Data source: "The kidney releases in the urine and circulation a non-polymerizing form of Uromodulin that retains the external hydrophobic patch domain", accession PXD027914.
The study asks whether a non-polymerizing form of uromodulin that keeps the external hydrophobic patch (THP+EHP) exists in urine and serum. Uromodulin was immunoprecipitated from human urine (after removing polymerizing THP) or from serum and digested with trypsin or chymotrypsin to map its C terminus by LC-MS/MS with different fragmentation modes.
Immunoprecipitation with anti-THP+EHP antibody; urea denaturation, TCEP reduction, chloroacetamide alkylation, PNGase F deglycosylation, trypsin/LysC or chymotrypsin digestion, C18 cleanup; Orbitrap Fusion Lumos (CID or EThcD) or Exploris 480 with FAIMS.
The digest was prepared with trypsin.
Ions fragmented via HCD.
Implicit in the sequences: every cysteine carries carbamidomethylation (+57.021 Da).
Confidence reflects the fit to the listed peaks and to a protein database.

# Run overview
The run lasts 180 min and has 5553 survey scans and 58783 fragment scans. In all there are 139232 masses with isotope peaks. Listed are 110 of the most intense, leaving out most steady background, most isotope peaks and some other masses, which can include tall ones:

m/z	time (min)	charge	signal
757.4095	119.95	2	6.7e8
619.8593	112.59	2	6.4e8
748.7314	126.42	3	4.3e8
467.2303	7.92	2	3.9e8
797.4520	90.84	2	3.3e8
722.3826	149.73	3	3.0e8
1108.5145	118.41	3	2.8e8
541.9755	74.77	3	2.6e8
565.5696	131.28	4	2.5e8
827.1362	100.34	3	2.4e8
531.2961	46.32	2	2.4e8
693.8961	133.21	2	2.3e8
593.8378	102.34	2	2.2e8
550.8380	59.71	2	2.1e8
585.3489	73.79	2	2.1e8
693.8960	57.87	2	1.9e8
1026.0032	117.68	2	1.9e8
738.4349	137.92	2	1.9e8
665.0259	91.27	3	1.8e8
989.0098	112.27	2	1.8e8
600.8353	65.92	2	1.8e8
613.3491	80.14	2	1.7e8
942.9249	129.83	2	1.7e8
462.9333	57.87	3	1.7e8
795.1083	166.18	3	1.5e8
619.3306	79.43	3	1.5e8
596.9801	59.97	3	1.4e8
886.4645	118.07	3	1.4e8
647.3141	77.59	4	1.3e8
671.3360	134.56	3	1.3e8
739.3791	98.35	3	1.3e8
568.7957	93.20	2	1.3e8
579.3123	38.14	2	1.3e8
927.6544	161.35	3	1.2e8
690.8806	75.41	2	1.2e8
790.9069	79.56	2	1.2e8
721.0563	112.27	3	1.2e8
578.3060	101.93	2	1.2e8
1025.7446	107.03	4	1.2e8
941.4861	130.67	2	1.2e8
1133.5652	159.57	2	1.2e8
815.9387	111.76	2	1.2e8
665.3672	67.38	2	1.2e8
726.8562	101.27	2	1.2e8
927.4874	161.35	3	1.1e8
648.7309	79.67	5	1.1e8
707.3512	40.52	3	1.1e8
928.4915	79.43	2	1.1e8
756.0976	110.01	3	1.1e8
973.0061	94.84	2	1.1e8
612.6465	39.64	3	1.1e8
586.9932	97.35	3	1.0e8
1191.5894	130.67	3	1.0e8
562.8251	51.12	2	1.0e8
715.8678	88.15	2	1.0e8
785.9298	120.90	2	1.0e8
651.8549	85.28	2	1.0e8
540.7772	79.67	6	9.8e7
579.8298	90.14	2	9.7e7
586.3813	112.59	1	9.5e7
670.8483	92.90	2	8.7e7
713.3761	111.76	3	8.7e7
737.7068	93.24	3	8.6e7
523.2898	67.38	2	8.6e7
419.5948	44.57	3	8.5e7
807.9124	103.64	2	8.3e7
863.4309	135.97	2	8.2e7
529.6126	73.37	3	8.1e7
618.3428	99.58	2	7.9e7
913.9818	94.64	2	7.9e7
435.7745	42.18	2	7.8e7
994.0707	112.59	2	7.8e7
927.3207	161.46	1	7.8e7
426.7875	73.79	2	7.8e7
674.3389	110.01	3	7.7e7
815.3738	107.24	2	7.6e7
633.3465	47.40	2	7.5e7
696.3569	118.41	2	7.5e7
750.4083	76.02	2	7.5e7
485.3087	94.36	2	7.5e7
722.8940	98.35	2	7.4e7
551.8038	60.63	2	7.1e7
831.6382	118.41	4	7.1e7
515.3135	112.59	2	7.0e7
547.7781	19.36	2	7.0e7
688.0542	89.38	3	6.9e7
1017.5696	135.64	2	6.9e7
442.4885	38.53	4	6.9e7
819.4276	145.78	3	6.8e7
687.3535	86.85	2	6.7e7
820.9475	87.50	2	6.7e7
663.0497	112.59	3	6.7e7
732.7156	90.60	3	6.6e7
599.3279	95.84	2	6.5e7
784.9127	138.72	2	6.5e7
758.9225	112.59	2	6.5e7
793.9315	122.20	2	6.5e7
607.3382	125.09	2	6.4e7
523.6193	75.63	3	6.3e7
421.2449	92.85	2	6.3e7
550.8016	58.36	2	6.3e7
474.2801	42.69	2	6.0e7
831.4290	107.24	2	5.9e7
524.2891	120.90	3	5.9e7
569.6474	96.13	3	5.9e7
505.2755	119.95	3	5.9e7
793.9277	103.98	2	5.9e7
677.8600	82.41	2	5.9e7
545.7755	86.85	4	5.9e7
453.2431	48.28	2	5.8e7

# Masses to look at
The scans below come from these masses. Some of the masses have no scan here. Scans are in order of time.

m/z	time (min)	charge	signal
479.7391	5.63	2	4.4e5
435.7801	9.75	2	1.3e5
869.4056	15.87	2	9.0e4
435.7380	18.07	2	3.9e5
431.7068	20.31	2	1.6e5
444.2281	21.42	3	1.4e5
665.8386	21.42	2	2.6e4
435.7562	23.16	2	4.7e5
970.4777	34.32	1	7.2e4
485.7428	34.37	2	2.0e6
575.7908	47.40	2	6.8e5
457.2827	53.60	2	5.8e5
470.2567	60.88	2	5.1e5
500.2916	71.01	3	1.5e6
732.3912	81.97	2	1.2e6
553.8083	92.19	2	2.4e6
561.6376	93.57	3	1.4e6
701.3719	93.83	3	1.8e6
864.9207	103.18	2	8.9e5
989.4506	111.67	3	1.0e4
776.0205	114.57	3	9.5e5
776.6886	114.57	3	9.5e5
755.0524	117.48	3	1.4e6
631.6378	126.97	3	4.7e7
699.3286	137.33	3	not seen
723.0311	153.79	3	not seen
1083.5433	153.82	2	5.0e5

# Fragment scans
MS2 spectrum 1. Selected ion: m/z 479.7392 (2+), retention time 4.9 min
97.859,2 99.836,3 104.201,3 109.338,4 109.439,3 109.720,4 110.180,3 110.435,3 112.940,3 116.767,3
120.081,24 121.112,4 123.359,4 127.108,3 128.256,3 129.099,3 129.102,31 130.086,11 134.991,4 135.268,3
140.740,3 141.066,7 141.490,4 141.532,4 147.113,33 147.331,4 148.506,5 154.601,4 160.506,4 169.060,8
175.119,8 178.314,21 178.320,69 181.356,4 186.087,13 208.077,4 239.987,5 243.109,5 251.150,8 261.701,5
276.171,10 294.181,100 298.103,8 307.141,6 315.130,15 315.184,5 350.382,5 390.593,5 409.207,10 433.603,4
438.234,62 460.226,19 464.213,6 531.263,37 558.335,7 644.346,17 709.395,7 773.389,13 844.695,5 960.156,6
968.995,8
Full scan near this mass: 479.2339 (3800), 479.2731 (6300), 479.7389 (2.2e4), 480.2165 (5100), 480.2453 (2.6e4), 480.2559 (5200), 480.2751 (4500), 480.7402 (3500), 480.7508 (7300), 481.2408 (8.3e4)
Best hit: ANELAGNNR
Confidence: near certain
Close rivals: none in contention
Fragment annotation: 169.06: b2-NH3, 175.12: y1, 186.09: b2, 298.10: b3-NH3, 315.13: b3, 460.23: y4, 531.26: y5, 644.35: y6, 773.39: y7

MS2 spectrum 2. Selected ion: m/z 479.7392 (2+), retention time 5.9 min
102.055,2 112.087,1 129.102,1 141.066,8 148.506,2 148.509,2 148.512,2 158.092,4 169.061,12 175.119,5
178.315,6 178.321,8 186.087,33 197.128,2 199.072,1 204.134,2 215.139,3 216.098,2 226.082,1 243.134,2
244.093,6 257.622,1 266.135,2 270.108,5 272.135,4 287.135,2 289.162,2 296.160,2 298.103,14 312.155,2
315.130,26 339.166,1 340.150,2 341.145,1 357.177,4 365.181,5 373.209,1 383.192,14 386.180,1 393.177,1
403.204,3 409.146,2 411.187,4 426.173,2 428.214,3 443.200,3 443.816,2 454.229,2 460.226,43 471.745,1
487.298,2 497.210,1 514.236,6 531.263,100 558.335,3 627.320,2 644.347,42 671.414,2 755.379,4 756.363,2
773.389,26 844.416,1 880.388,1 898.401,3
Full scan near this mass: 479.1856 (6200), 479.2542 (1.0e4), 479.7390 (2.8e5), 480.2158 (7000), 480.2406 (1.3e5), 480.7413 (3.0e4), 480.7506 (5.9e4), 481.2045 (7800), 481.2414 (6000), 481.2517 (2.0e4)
Same precursor as scan 1. Shared peaks include that scan's b2, b3, y1, y4, y5, y6 and y7.
Best hit: ANELAGNNR
Confidence: near certain
Close rivals: none in contention
Fragment annotation: 102.06: immonium E, 112.09: immonium R-NH3, 158.09: a2, 169.06: b2-NH3, 175.12: y1, 186.09: b2, 215.14: int. EL-CO, 216.10: int. NE-CO, 226.08: int. NE-H2O, 243.13: int. EL, 244.09: int. NE, 257.62: y5-NH3++, 266.14: y5++, 272.14: y2-NH3, 287.14: a3, 289.16: y2, 298.10: b3-NH3, 315.13: b3, 339.17: int. NEL-H2O, 357.18: int. NEL, 386.18: y3-NH3, 403.20: y3, 411.19: b4-NH3, 428.21: b4, 443.20: y4-NH3, 460.23: y4, 514.24: y5-NH3, 531.26: y5, 627.32: y6-NH3, 644.35: y6, 755.38: y7-H2O, 756.36: y7-NH3, 773.39: y7

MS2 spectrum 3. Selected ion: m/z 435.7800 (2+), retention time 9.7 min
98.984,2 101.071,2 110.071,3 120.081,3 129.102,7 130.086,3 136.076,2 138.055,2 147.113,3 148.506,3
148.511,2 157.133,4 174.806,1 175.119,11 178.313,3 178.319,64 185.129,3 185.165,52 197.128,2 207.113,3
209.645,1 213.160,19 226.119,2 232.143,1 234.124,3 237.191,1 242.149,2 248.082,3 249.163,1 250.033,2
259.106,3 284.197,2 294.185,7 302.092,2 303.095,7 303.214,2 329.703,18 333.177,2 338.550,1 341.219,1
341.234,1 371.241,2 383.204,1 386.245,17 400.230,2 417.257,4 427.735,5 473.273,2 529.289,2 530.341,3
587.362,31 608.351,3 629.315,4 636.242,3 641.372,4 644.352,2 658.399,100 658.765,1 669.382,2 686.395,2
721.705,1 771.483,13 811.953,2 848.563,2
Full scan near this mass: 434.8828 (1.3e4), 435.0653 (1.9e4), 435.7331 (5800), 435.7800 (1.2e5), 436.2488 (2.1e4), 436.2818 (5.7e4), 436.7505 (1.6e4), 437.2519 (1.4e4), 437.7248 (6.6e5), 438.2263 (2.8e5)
Best hit: VLAGLNKR
Confidence: near certain
Close rivals: none in contention
Fragment annotation: 157.13: int. LA-CO, 175.12: y1, 185.13: int. LA, 185.17: a2, 213.16: b2, 242.15: int. LAG, 284.20: b3, 294.19: y5++, 303.21: y2, 329.70: y6++, 341.22: b4, 386.25: y7++, 400.23: y3-NH3, 417.26: y3, 530.34: y4, 587.36: y5, 641.37: y6-NH3, 658.40: y6, 771.48: y7

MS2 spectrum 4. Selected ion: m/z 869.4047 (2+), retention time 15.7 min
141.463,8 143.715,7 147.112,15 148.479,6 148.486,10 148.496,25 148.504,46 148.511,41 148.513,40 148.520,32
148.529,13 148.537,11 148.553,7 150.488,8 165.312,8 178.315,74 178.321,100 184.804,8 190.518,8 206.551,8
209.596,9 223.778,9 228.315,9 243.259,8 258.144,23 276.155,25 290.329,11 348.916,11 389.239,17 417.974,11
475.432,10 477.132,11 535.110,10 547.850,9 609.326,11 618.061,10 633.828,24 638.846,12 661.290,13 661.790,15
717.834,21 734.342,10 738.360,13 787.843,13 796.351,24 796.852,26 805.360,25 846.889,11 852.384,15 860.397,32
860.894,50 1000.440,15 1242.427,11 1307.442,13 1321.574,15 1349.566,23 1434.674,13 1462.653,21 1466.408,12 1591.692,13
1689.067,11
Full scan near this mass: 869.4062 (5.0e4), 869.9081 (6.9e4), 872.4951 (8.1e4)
Best hit: (ac)-SNNDQKRDEGYIEK
Confidence: very likely
Close rivals: none in contention
Fragment annotation: 147.11: y1, 258.14: y2-H2O, 276.16: y2, 389.24: y3, 609.33: y5, 738.36: y6, 787.84: b13-NH3++, 796.35: b13++, 796.85: b13++ 13C, 860.40: precursor-H2O++, 860.89: precursor-NH3++, 1000.44: b8, 1321.57: a11, 1349.57: b11, 1462.65: b12, 1591.69: b13

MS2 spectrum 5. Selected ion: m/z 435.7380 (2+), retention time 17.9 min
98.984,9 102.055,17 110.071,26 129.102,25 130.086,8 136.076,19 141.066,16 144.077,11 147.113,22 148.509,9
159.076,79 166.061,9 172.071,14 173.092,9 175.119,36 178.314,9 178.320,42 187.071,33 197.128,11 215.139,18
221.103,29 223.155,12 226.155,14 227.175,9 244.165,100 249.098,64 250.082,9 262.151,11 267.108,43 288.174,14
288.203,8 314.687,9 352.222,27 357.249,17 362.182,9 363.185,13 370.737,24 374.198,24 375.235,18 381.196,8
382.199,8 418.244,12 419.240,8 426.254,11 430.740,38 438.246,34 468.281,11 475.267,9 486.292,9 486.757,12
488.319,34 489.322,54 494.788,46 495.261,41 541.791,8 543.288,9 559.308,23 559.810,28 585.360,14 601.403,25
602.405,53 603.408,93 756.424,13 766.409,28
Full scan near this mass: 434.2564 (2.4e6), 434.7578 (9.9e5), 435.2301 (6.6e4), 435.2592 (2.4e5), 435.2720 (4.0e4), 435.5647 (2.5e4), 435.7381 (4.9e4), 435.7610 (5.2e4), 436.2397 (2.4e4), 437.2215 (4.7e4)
Best hit: NGNVEIPK
Confidence: very likely
Close rivals: none in contention
Fragment annotation: 102.06: immonium E, 129.10: y1-H2O, 130.09: y1-NH3, 144.08: a2, 147.11: y1, 172.07: b2, 226.16: y2-H2O, 244.17: y2, 357.25: y3, 468.28: y4-H2O, 486.29: y4, 585.36: y5, 756.42: y7

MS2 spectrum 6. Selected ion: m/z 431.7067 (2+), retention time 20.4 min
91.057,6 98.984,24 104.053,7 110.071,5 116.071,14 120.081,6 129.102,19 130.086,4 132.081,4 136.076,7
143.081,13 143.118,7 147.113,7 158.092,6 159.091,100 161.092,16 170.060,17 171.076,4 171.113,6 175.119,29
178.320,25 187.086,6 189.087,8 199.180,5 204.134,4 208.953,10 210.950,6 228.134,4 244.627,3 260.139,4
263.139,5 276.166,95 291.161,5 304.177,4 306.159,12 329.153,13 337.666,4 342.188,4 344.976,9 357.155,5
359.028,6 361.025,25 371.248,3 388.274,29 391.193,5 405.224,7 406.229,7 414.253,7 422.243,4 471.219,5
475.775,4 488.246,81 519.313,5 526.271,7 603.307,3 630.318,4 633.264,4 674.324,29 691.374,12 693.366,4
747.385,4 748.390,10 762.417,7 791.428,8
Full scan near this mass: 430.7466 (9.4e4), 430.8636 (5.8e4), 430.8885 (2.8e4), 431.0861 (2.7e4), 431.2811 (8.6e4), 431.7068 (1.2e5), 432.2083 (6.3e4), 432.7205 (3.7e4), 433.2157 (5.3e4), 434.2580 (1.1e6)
Best hit: STWPDTR
Confidence: very likely
Close rivals: none in contention
Fragment annotation: 158.09: y1-NH3, 159.09: immonium W, 161.09: a2, 171.08: b2-H2O, 175.12: y1, 189.09: b2, 244.63: y4++, 276.17: y2, 329.15: y5-NH3++, 337.67: y5++, 357.16: b3-H2O, 391.19: y3, 471.22: y4-NH3, 488.25: y4, 674.32: y5

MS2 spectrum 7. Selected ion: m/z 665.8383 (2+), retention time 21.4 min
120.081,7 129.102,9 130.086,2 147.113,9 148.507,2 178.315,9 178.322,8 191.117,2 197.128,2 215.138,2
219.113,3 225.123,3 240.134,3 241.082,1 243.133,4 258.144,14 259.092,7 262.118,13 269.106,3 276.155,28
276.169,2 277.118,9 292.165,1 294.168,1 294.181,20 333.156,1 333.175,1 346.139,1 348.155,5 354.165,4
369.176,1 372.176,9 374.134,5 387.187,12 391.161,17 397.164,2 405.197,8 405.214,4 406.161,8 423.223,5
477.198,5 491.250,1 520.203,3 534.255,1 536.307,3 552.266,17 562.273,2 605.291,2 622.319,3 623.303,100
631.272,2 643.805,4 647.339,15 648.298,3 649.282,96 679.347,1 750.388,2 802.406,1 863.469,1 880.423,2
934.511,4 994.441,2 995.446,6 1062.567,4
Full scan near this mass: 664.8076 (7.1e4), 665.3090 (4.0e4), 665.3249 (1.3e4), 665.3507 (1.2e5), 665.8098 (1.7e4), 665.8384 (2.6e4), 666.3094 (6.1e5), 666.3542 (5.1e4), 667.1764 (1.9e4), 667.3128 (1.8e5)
Best hit: MHQAIAVYQNR
Confidence: very likely
Close rivals: none in contention
Fragment annotation: 269.11: b2, 397.16: b3, 562.27: y4-H2O, 679.35: y5, 750.39: y6, 863.47: y7, 934.51: y8, 1062.57: y9

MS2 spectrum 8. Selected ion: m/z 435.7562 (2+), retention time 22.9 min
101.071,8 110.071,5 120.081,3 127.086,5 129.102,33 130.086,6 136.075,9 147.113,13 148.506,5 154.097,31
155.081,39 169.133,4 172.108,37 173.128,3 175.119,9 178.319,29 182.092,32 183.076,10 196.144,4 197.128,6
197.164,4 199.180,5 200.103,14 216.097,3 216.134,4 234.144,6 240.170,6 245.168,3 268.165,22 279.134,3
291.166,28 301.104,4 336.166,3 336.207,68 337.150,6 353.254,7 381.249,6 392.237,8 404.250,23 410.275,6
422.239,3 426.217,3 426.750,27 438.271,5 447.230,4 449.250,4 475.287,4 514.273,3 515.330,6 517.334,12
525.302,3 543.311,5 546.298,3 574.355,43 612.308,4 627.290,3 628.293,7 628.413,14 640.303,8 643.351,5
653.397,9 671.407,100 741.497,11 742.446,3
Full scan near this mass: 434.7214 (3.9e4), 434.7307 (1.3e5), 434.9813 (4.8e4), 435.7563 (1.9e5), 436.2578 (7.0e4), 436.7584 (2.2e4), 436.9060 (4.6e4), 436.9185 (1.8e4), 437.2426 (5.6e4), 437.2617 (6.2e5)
Best hit: QAPGLLGSK
Confidence: near certain
Close rivals: none in contention
Fragment annotation: 101.07: a1, 127.09: int. PG-CO, 129.10: y1-H2O, 130.09: y1-NH3, 147.11: y1, 155.08: int. PG, 172.11: a2, 182.09: b2-H2O, 183.08: b2-NH3, 200.10: b2, 216.13: y2-H2O, 234.14: y2, 268.17: int. PGL, 291.17: y3, 336.17: b4-H2O, 336.21: y7++, 337.15: b4-NH3, 381.25: int. PGLL, 404.25: y4, 426.75: precursor-H2O++, 438.27: int. PGLLG, 449.25: b5-H2O, 517.33: y5, 525.30: int. PGLLGS, 574.36: y6, 653.40: y7-H2O, 671.41: y7, 742.45: y8

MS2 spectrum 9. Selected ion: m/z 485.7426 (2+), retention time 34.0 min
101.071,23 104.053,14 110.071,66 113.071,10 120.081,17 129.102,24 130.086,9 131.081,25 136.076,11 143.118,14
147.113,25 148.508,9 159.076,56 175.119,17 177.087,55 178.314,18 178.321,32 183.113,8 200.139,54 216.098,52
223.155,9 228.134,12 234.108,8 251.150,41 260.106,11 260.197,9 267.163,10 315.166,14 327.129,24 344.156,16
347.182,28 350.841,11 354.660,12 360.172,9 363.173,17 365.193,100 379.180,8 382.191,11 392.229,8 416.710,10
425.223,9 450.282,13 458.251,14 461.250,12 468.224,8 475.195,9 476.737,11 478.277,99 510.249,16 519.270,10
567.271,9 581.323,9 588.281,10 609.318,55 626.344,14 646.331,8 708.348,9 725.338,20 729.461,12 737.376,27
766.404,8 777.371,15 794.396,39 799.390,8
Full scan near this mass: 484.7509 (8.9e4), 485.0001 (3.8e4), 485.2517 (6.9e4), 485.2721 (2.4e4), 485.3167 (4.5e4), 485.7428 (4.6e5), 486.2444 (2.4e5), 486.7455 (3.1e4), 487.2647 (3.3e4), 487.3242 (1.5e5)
Best hit: NLHLMQGTG
Confidence: near certain
Close rivals: none in contention
Fragment annotation: 101.07: immonium Q, 104.05: immonium M, 110.07: immonium H, 159.08: y2-H2O, 177.09: y2, 200.14: a2, 216.10: y3-H2O, 223.16: int. LH-CO, 228.13: b2, 234.11: y3, 251.15: int. LH, 260.11: int. MQ, 344.16: y4-H2O, 347.18: b3-H2O, 363.17: y7-H2O++, 365.19: b3, 382.19: int. HLM, 450.28: a4, 461.25: b4-NH3, 475.20: y5-H2O, 476.74: precursor-H2O++, 478.28: b4, 510.25: int. HLMQ, 581.32: a5, 588.28: y6-H2O, 609.32: b5, 725.34: y7-H2O, 737.38: b6, 766.40: a7, 777.37: b7-NH3, 794.40: b7

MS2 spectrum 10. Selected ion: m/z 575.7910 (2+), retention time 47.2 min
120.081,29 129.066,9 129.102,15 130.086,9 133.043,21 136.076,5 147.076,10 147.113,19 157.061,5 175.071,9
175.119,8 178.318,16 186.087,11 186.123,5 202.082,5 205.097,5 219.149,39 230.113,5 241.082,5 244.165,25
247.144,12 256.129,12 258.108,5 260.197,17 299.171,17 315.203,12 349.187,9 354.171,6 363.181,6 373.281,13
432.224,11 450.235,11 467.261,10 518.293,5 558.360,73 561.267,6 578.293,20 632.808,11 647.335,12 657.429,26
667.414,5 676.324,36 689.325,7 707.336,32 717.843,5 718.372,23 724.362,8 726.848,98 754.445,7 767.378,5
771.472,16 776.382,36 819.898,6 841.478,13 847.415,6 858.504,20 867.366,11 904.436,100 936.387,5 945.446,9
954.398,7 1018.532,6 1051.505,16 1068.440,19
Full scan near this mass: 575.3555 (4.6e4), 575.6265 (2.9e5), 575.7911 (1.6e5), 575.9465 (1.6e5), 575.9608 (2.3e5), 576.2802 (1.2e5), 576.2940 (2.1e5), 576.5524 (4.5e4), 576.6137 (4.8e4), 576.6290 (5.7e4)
Best hit: VFGEAEETIR
Confidence: near certain
Close rivals: none in contention
Fragment annotation: 120.08: immonium F, 175.12: y1, 219.15: a2, 247.14: b2, 258.11: int. GEA, 518.29: y4, 647.34: y5, 718.37: y6, 847.42: y7, 904.44: y8, 1051.51: y9
Likely co-fragmented peptide: KGYTQECSNVGQLLK (3+), giving 147.11: y1, 186.12: b2, 260.20: y2, 349.19: b3, 373.28: y3, 450.24: b4, 558.36: y5, 578.29: b5, 657.43: y6, 707.34: b6, 771.47: y7, 858.50: y8, 867.37: b7, 954.40: b8, 1018.53: y9, 1068.44: b9

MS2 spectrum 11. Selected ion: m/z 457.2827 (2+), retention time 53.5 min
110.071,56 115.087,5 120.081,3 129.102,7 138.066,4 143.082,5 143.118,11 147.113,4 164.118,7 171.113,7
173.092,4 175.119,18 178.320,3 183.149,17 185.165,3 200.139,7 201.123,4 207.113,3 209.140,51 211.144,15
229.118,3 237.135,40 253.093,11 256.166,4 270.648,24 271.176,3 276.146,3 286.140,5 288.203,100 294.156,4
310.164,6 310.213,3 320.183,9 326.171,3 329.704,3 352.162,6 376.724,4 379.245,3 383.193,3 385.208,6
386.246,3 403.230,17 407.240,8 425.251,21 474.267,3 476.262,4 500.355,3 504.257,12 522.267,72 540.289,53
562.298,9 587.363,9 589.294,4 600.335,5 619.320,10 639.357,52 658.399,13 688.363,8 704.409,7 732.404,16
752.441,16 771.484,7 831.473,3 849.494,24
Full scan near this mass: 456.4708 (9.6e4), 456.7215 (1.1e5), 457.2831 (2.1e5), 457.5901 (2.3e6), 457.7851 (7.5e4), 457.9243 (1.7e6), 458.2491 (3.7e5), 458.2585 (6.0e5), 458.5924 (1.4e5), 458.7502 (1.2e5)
Best hit: (carb)-VLAGLNKR
Confidence: toss-up
Close rivals: none in contention
Fragment annotation: 115.09: a1, 143.08: b1, 175.12: y1, 256.17: b2, 329.70: y6++, 386.25: y7++, 587.36: y5, 658.40: y6, 771.48: y7

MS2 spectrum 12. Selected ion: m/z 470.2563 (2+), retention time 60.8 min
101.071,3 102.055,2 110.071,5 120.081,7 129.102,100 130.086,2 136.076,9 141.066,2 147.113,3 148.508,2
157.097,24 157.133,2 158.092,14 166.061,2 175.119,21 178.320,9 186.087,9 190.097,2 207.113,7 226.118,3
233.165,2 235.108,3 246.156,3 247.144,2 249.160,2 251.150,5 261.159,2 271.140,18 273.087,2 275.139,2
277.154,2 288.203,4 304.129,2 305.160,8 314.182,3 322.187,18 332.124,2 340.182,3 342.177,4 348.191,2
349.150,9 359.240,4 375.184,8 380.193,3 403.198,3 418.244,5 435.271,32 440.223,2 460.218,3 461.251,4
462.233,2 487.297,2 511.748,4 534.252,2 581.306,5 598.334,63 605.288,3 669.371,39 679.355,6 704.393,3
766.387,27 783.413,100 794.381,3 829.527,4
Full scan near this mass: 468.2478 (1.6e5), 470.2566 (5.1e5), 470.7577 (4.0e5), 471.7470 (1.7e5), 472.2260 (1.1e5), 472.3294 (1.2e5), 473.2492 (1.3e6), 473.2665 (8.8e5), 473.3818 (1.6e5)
Best hit: GVNAYLFR
Confidence: near certain
Close rivals: none in contention
Fragment annotation: 120.08: immonium F, 129.10: a2, 136.08: immonium Y, 157.10: b2, 158.09: y1-NH3, 175.12: y1, 186.09: int. NA, 207.11: int. AY-CO, 233.17: int. LF-CO, 235.11: int. AY, 249.16: int. YL-CO, 261.16: int. LF, 271.14: b3, 277.15: int. YL, 305.16: y2-NH3, 314.18: a4, 322.19: y2, 342.18: b4, 348.19: int. AYL, 349.15: int. NAY, 418.24: y3-NH3, 435.27: y3, 461.25: precursor-H2O++, 462.23: int. NAYL, 581.31: y4-NH3, 598.33: y4, 669.37: y5, 766.39: y6-NH3, 783.41: y6

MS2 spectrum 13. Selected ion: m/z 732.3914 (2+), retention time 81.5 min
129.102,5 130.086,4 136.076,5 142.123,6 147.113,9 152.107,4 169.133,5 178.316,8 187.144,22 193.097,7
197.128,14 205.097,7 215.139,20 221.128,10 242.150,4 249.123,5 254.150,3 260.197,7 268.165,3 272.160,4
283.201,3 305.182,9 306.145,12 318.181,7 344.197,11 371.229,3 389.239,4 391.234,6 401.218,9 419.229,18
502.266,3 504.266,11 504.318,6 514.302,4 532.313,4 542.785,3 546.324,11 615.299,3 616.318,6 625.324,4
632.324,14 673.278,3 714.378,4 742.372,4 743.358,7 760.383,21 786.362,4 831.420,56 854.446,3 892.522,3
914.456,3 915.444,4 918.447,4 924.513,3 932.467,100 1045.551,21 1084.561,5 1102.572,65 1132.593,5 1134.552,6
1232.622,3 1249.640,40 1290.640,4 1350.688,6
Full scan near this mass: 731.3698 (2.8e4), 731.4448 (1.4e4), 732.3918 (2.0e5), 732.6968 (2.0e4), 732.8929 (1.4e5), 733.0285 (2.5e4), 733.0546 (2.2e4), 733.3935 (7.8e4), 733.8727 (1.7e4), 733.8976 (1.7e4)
Best hit: LTFGLTAQQDEIK
Confidence: toss-up
Close rivals: LTFGITAQQDEIK (toss-up)
Fragment annotation for the leading candidate: 129.10: y1-H2O, 130.09: y1-NH3, 147.11: y1, 187.14: a2, 197.13: b2-H2O, 205.10: int. FG, 215.14: b2, 221.13: int. TF-CO, 249.12: int. TF, 254.15: int. GLT-H2O, 260.20: y2, 272.16: int. GLT, 306.15: int. TFG, 318.18: int. FGL, 344.20: b3-H2O, 371.23: y3-H2O, 389.24: y3, 391.23: a4, 401.22: b4-H2O, 419.23: b4, 504.27: y4, 504.32: a5, 514.30: b5-H2O, 532.31: b5, 542.79: y10-H2O++, 615.30: y5-NH3, 616.32: y11-H2O++, 625.32: y11++, 632.32: y5, 742.37: y6-H2O, 743.36: y6-NH3, 760.38: y6, 831.42: y7, 914.46: y8-H2O, 915.44: y8-NH3, 932.47: y8, 1045.55: y9, 1084.56: y10-H2O, 1102.57: y10, 1232.62: y11-NH3, 1249.64: y11, 1350.69: y12

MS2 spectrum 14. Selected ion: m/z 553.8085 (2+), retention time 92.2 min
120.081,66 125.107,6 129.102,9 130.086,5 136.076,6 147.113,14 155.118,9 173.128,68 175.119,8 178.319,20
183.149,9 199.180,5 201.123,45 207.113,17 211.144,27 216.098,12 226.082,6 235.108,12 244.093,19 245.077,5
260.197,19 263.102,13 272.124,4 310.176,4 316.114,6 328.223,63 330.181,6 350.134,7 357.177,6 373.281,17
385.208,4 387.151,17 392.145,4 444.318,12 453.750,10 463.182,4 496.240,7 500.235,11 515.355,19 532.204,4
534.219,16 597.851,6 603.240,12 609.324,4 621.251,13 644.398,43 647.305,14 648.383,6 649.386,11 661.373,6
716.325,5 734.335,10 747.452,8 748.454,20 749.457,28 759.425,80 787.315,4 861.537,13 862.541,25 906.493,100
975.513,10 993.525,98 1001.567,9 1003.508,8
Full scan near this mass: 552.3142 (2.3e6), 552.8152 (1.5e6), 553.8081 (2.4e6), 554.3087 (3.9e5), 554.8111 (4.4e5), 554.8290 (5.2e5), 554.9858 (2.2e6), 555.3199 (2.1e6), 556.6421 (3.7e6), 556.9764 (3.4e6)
Best hit: LSFDEAAILK
Confidence: near certain
Close rivals: none in contention
Fragment annotation: 120.08: immonium F, 129.10: y1-H2O, 130.09: y1-NH3, 147.11: y1, 173.13: a2, 201.12: b2, 207.11: int. SF-CO, 235.11: int. SF, 245.08: int. DE, 260.20: y2, 263.10: int. FD, 272.12: int. EAA, 316.11: int. DEA, 330.18: b3-H2O, 350.13: int. SFD, 373.28: y3, 385.21: int. EAAI, 387.15: int. DEAA, 392.15: int. FDE, 444.32: y4, 453.75: y8++, 463.18: int. FDEA, 515.36: y5, 644.40: y6, 716.33: b7-H2O, 734.34: b7, 759.43: y7, 906.49: y8, 975.51: y9-H2O, 993.53: y9

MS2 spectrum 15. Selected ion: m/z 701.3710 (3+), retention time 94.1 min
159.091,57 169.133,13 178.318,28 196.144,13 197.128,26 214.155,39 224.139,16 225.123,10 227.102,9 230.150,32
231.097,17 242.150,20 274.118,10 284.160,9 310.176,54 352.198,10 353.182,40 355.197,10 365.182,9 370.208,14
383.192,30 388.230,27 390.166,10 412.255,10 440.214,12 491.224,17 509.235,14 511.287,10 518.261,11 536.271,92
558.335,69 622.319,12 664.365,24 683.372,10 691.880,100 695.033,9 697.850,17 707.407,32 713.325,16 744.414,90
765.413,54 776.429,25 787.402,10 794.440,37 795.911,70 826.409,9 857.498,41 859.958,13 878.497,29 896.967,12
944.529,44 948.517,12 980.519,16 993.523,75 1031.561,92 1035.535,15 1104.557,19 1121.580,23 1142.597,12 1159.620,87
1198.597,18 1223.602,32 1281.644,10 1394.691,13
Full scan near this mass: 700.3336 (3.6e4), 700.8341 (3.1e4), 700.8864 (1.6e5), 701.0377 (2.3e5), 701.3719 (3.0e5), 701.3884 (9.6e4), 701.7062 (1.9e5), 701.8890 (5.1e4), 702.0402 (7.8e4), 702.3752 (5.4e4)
Best hit: no peptide assigned
A peptide near this m/z would explain some peaks: QLQSSLWGLGGVR (2+), giving 242.15: b2, 370.21: b3, 388.23: y4, 558.34: y6, 744.41: y7, 857.50: y8, 944.53: y9, 1031.56: y10, 1159.62: y11

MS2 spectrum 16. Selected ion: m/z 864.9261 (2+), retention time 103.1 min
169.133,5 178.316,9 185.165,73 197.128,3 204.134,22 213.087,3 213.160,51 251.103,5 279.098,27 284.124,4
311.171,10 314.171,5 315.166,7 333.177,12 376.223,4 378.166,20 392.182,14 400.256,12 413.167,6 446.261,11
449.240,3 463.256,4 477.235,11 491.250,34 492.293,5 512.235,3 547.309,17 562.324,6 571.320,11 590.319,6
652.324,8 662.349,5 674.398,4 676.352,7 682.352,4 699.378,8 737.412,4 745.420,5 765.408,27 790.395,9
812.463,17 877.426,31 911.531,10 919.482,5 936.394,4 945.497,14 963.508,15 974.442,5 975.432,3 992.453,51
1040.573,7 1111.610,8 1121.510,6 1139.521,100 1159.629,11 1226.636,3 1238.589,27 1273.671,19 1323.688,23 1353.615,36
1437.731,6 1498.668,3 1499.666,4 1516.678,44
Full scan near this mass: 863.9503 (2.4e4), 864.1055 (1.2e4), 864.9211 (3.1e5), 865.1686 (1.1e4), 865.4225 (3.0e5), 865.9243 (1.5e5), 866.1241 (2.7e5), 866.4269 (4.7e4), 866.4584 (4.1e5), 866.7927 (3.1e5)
Best hit: VIYDVFDSNETLEGK
Confidence: very likely
Close rivals: none in contention
Fragment annotation: 185.17: a2, 204.13: y2, 213.16: b2, 251.10: int. YD-CO, 279.10: int. YD, 315.17: y3-H2O, 333.18: y3, 376.22: b3, 378.17: int. YDV, 392.18: int. IYD, 446.26: y4, 463.26: a4, 491.25: b4, 547.31: y5, 562.32: a5, 590.32: b5, 676.35: y6, 790.40: y7, 877.43: y8, 974.44: y9-H2O, 975.43: y9-NH3, 992.45: y9, 1121.51: y10-H2O, 1139.52: y10, 1238.59: y11, 1353.62: y12, 1498.67: y13-H2O, 1499.67: y13-NH3, 1516.68: y13

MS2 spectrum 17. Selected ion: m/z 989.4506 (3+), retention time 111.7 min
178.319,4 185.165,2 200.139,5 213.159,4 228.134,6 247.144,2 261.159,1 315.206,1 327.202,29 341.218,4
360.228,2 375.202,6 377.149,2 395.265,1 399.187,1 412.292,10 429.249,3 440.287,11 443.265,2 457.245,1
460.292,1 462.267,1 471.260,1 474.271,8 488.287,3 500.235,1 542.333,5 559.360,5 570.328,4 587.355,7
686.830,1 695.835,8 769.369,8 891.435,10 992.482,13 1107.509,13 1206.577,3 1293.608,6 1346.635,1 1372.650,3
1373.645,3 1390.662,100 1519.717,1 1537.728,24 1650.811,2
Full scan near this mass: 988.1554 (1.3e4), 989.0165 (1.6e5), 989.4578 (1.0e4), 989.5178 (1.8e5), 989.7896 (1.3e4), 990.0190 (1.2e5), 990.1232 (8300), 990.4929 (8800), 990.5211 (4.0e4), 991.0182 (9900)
Best hit: not identified
A peptide near this m/z would explain some peaks: VLNIFPSVDTPTCATSVR (2+), giving 213.16: b2, 327.20: b3, 440.29: b4, 462.27: y4, 587.36: b5, 891.44: y8, 992.48: y9, 1107.51: y10, 1206.58: y11, 1293.61: y12, 1390.66: y13, 1537.73: y14, 1650.81: y15

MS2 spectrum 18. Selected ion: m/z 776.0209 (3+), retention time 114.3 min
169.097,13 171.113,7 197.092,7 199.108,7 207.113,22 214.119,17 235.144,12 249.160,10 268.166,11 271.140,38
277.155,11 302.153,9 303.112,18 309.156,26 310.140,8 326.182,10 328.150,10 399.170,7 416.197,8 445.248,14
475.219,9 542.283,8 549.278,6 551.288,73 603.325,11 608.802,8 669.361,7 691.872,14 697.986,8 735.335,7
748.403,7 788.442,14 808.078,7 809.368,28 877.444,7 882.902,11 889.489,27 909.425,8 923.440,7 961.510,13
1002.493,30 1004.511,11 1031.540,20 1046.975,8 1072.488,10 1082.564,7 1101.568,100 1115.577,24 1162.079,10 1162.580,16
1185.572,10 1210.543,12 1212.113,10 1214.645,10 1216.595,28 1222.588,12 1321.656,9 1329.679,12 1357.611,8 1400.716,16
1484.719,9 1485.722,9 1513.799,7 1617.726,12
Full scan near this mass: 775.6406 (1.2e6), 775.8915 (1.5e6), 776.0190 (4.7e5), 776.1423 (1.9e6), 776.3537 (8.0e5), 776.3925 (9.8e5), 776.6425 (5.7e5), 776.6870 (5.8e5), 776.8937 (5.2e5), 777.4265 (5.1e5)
Best hit: AYPTEFPYFTDMAMDTNIAK
Confidence: toss-up
Close rivals: none in contention
Fragment annotation: 207.11: a2, 697.99: y18+++, 809.37: y14++, 882.90: y15++, 1210.54: y11, 1357.61: y12, 1617.73: y14
Likely co-fragmented peptide: VNGMLYVCTPHSQVIALDPDTGKEIWR (4+), giving 214.12: b2, 271.14: b3, 603.33: y4, 788.44: y6, 889.49: y7, 1004.51: y8, 1101.57: y9, 1216.60: y10, 1329.68: y11, 1400.72: y12, 1513.80: y13

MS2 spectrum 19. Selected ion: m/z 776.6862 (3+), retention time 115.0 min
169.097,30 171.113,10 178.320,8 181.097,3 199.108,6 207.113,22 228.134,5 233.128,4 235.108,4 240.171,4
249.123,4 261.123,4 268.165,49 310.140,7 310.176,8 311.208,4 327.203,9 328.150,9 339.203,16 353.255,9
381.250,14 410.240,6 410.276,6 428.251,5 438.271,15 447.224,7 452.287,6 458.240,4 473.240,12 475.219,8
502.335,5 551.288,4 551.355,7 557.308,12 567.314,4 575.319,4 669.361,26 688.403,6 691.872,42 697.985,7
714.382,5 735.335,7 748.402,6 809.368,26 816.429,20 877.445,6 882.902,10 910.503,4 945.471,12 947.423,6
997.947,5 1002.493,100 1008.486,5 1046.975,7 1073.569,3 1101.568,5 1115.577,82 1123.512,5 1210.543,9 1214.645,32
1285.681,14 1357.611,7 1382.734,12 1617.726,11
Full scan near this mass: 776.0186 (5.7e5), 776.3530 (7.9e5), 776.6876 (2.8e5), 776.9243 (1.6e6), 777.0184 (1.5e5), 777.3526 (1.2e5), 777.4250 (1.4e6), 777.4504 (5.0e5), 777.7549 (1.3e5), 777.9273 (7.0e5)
Best hit: AYPTEFPYFTDMAMDTNIAK isolated at M+2
Confidence: likely
Close rivals: none in contention
Fragment annotation: 207.11: a2, 235.11: b2, 428.25: y4-NH3, 697.99: y18+++, 809.37: y14++, 882.90: y15++, 947.42: y16++, 997.95: y17++, 1210.54: y11, 1357.61: y12, 1617.73: y14

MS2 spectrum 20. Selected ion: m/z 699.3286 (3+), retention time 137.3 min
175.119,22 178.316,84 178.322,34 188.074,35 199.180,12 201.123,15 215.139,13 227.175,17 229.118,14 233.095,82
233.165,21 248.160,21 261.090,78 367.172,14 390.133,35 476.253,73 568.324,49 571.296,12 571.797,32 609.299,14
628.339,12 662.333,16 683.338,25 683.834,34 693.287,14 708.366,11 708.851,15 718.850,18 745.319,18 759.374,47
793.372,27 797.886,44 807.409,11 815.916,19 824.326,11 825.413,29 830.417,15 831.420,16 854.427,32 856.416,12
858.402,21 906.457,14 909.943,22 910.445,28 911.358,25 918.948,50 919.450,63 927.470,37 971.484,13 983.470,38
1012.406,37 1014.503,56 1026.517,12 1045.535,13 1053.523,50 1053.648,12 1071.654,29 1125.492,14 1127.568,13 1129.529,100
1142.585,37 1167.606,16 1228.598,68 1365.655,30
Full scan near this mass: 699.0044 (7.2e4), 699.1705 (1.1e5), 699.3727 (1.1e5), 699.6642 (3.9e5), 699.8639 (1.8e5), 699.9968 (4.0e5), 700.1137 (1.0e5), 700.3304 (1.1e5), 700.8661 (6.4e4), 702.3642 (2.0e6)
Best hit: MEGLGAGEILLTSMDQDGMK
Confidence: very likely
Close rivals: none in contention
Fragment annotation: 233.10: a2, 261.09: b2, 693.29: y6, 745.32: b8, 824.33: y7, 858.40: b9, 911.36: y8, 971.48: b10, 1012.41: y9, 1125.49: y10, 1167.61: b12-H2O
Likely co-fragmented peptide: MEELSAAHVDSPFDFVFR (3+), giving 175.12: y1, 390.13: b3, 568.32: y4, 830.42: y6, 927.47: y7, 1014.50: y8, 1129.53: y9, 1228.60: y10, 1365.66: y11

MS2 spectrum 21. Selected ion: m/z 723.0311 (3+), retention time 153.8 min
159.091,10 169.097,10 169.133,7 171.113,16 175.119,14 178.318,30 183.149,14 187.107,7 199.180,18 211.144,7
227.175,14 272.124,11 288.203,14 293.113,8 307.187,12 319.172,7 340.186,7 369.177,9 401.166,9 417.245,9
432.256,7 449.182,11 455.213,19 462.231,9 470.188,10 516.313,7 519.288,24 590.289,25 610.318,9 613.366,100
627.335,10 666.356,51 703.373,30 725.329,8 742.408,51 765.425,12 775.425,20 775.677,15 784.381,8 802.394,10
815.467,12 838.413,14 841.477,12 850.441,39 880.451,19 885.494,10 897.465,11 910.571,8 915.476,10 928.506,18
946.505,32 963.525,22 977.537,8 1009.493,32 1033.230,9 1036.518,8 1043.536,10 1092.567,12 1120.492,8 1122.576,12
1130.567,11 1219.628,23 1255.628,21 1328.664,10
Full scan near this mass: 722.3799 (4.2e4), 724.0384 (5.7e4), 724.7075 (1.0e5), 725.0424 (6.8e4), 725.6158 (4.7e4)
Best hit: ILFDWYPTSDSVEPVELR isolated at M+1
Confidence: near certain
Close rivals: none in contention
Fragment annotation: 159.09: immonium W, 175.12: y1, 199.18: a2, 227.18: b2, 288.20: y2, 307.19: y5++, 401.17: int. PTSD, 417.25: y3, 449.18: int. FDW, 455.21: int. EPVE, 516.31: y4, 613.37: y5, 742.41: y6, 838.41: b6, 841.48: y7, 928.51: y8, 1036.52: b8, 1043.54: y9, 1130.57: y10, 1328.66: y12

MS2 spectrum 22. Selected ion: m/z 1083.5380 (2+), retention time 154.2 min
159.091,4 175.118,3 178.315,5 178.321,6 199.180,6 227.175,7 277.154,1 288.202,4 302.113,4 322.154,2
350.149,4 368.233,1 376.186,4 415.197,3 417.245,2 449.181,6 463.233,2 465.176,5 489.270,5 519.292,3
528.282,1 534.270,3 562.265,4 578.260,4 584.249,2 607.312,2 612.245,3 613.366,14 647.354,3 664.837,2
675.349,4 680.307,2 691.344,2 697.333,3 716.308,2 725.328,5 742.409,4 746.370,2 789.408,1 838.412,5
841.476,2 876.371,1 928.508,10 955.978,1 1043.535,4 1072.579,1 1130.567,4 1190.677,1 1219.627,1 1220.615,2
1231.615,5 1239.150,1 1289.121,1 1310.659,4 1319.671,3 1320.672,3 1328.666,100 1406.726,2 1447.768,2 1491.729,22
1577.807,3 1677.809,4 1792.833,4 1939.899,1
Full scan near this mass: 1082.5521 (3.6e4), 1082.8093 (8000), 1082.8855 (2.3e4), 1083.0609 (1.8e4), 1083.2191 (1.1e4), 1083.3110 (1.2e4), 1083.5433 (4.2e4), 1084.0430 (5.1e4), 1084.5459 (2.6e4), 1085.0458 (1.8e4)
Best hit: ILFDWYPTSDSVEPVELR
Confidence: near certain
Close rivals: none in contention
Fragment annotation: 159.09: immonium W, 175.12: y1, 199.18: a2, 227.18: b2, 288.20: y2, 302.11: int. DW, 322.15: int. WY-CO, 350.15: int. WY, 376.19: int. LFD, 417.25: y3, 449.18: int. FDW, 465.18: int. DWY, 489.27: b4, 562.27: int. LFDW, 612.25: int. FDWY, 613.37: y5, 647.35: a5, 664.84: y12++, 675.35: b5, 742.41: y6, 746.37: y13++, 838.41: b6, 841.48: y7, 928.51: y8, 1043.54: y9, 1130.57: y10, 1231.62: y11, 1310.66: y12-H2O, 1328.67: y12, 1491.73: y13, 1677.81: y14, 1792.83: y15, 1939.90: y16

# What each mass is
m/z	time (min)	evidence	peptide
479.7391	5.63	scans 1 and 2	ANELAGNNR
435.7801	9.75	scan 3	VLAGLNKR
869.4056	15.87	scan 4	(ac)-SNNDQKRDEGYIEK
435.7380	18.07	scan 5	NGNVEIPK
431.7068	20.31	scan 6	STWPDTR
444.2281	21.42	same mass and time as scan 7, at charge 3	MHQAIAVYQNR
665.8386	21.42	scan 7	MHQAIAVYQNR
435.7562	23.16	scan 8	QAPGLLGSK
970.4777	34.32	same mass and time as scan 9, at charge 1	NLHLMQGTG
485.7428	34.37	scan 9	NLHLMQGTG
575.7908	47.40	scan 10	VFGEAEETIR
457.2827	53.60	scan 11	(carb)-VLAGLNKR (only a guess)
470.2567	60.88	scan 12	GVNAYLFR
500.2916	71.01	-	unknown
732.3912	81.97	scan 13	LTFGLTAQQDEIK (I or L uncertain)
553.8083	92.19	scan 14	LSFDEAAILK
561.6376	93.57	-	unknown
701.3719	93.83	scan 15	unknown
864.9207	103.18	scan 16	VIYDVFDSNETLEGK
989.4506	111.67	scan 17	unknown
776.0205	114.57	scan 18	AYPTEFPYFTDMAMDTNIAK (uncertain)
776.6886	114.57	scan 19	AYPTEFPYFTDMAMDTNIAK isolated at M+2 (uncertain)
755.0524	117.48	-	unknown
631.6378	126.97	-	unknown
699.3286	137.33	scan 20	MEGLGAGEILLTSMDQDGMK
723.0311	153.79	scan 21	ILFDWYPTSDSVEPVELR isolated at M+1
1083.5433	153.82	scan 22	ILFDWYPTSDSVEPVELR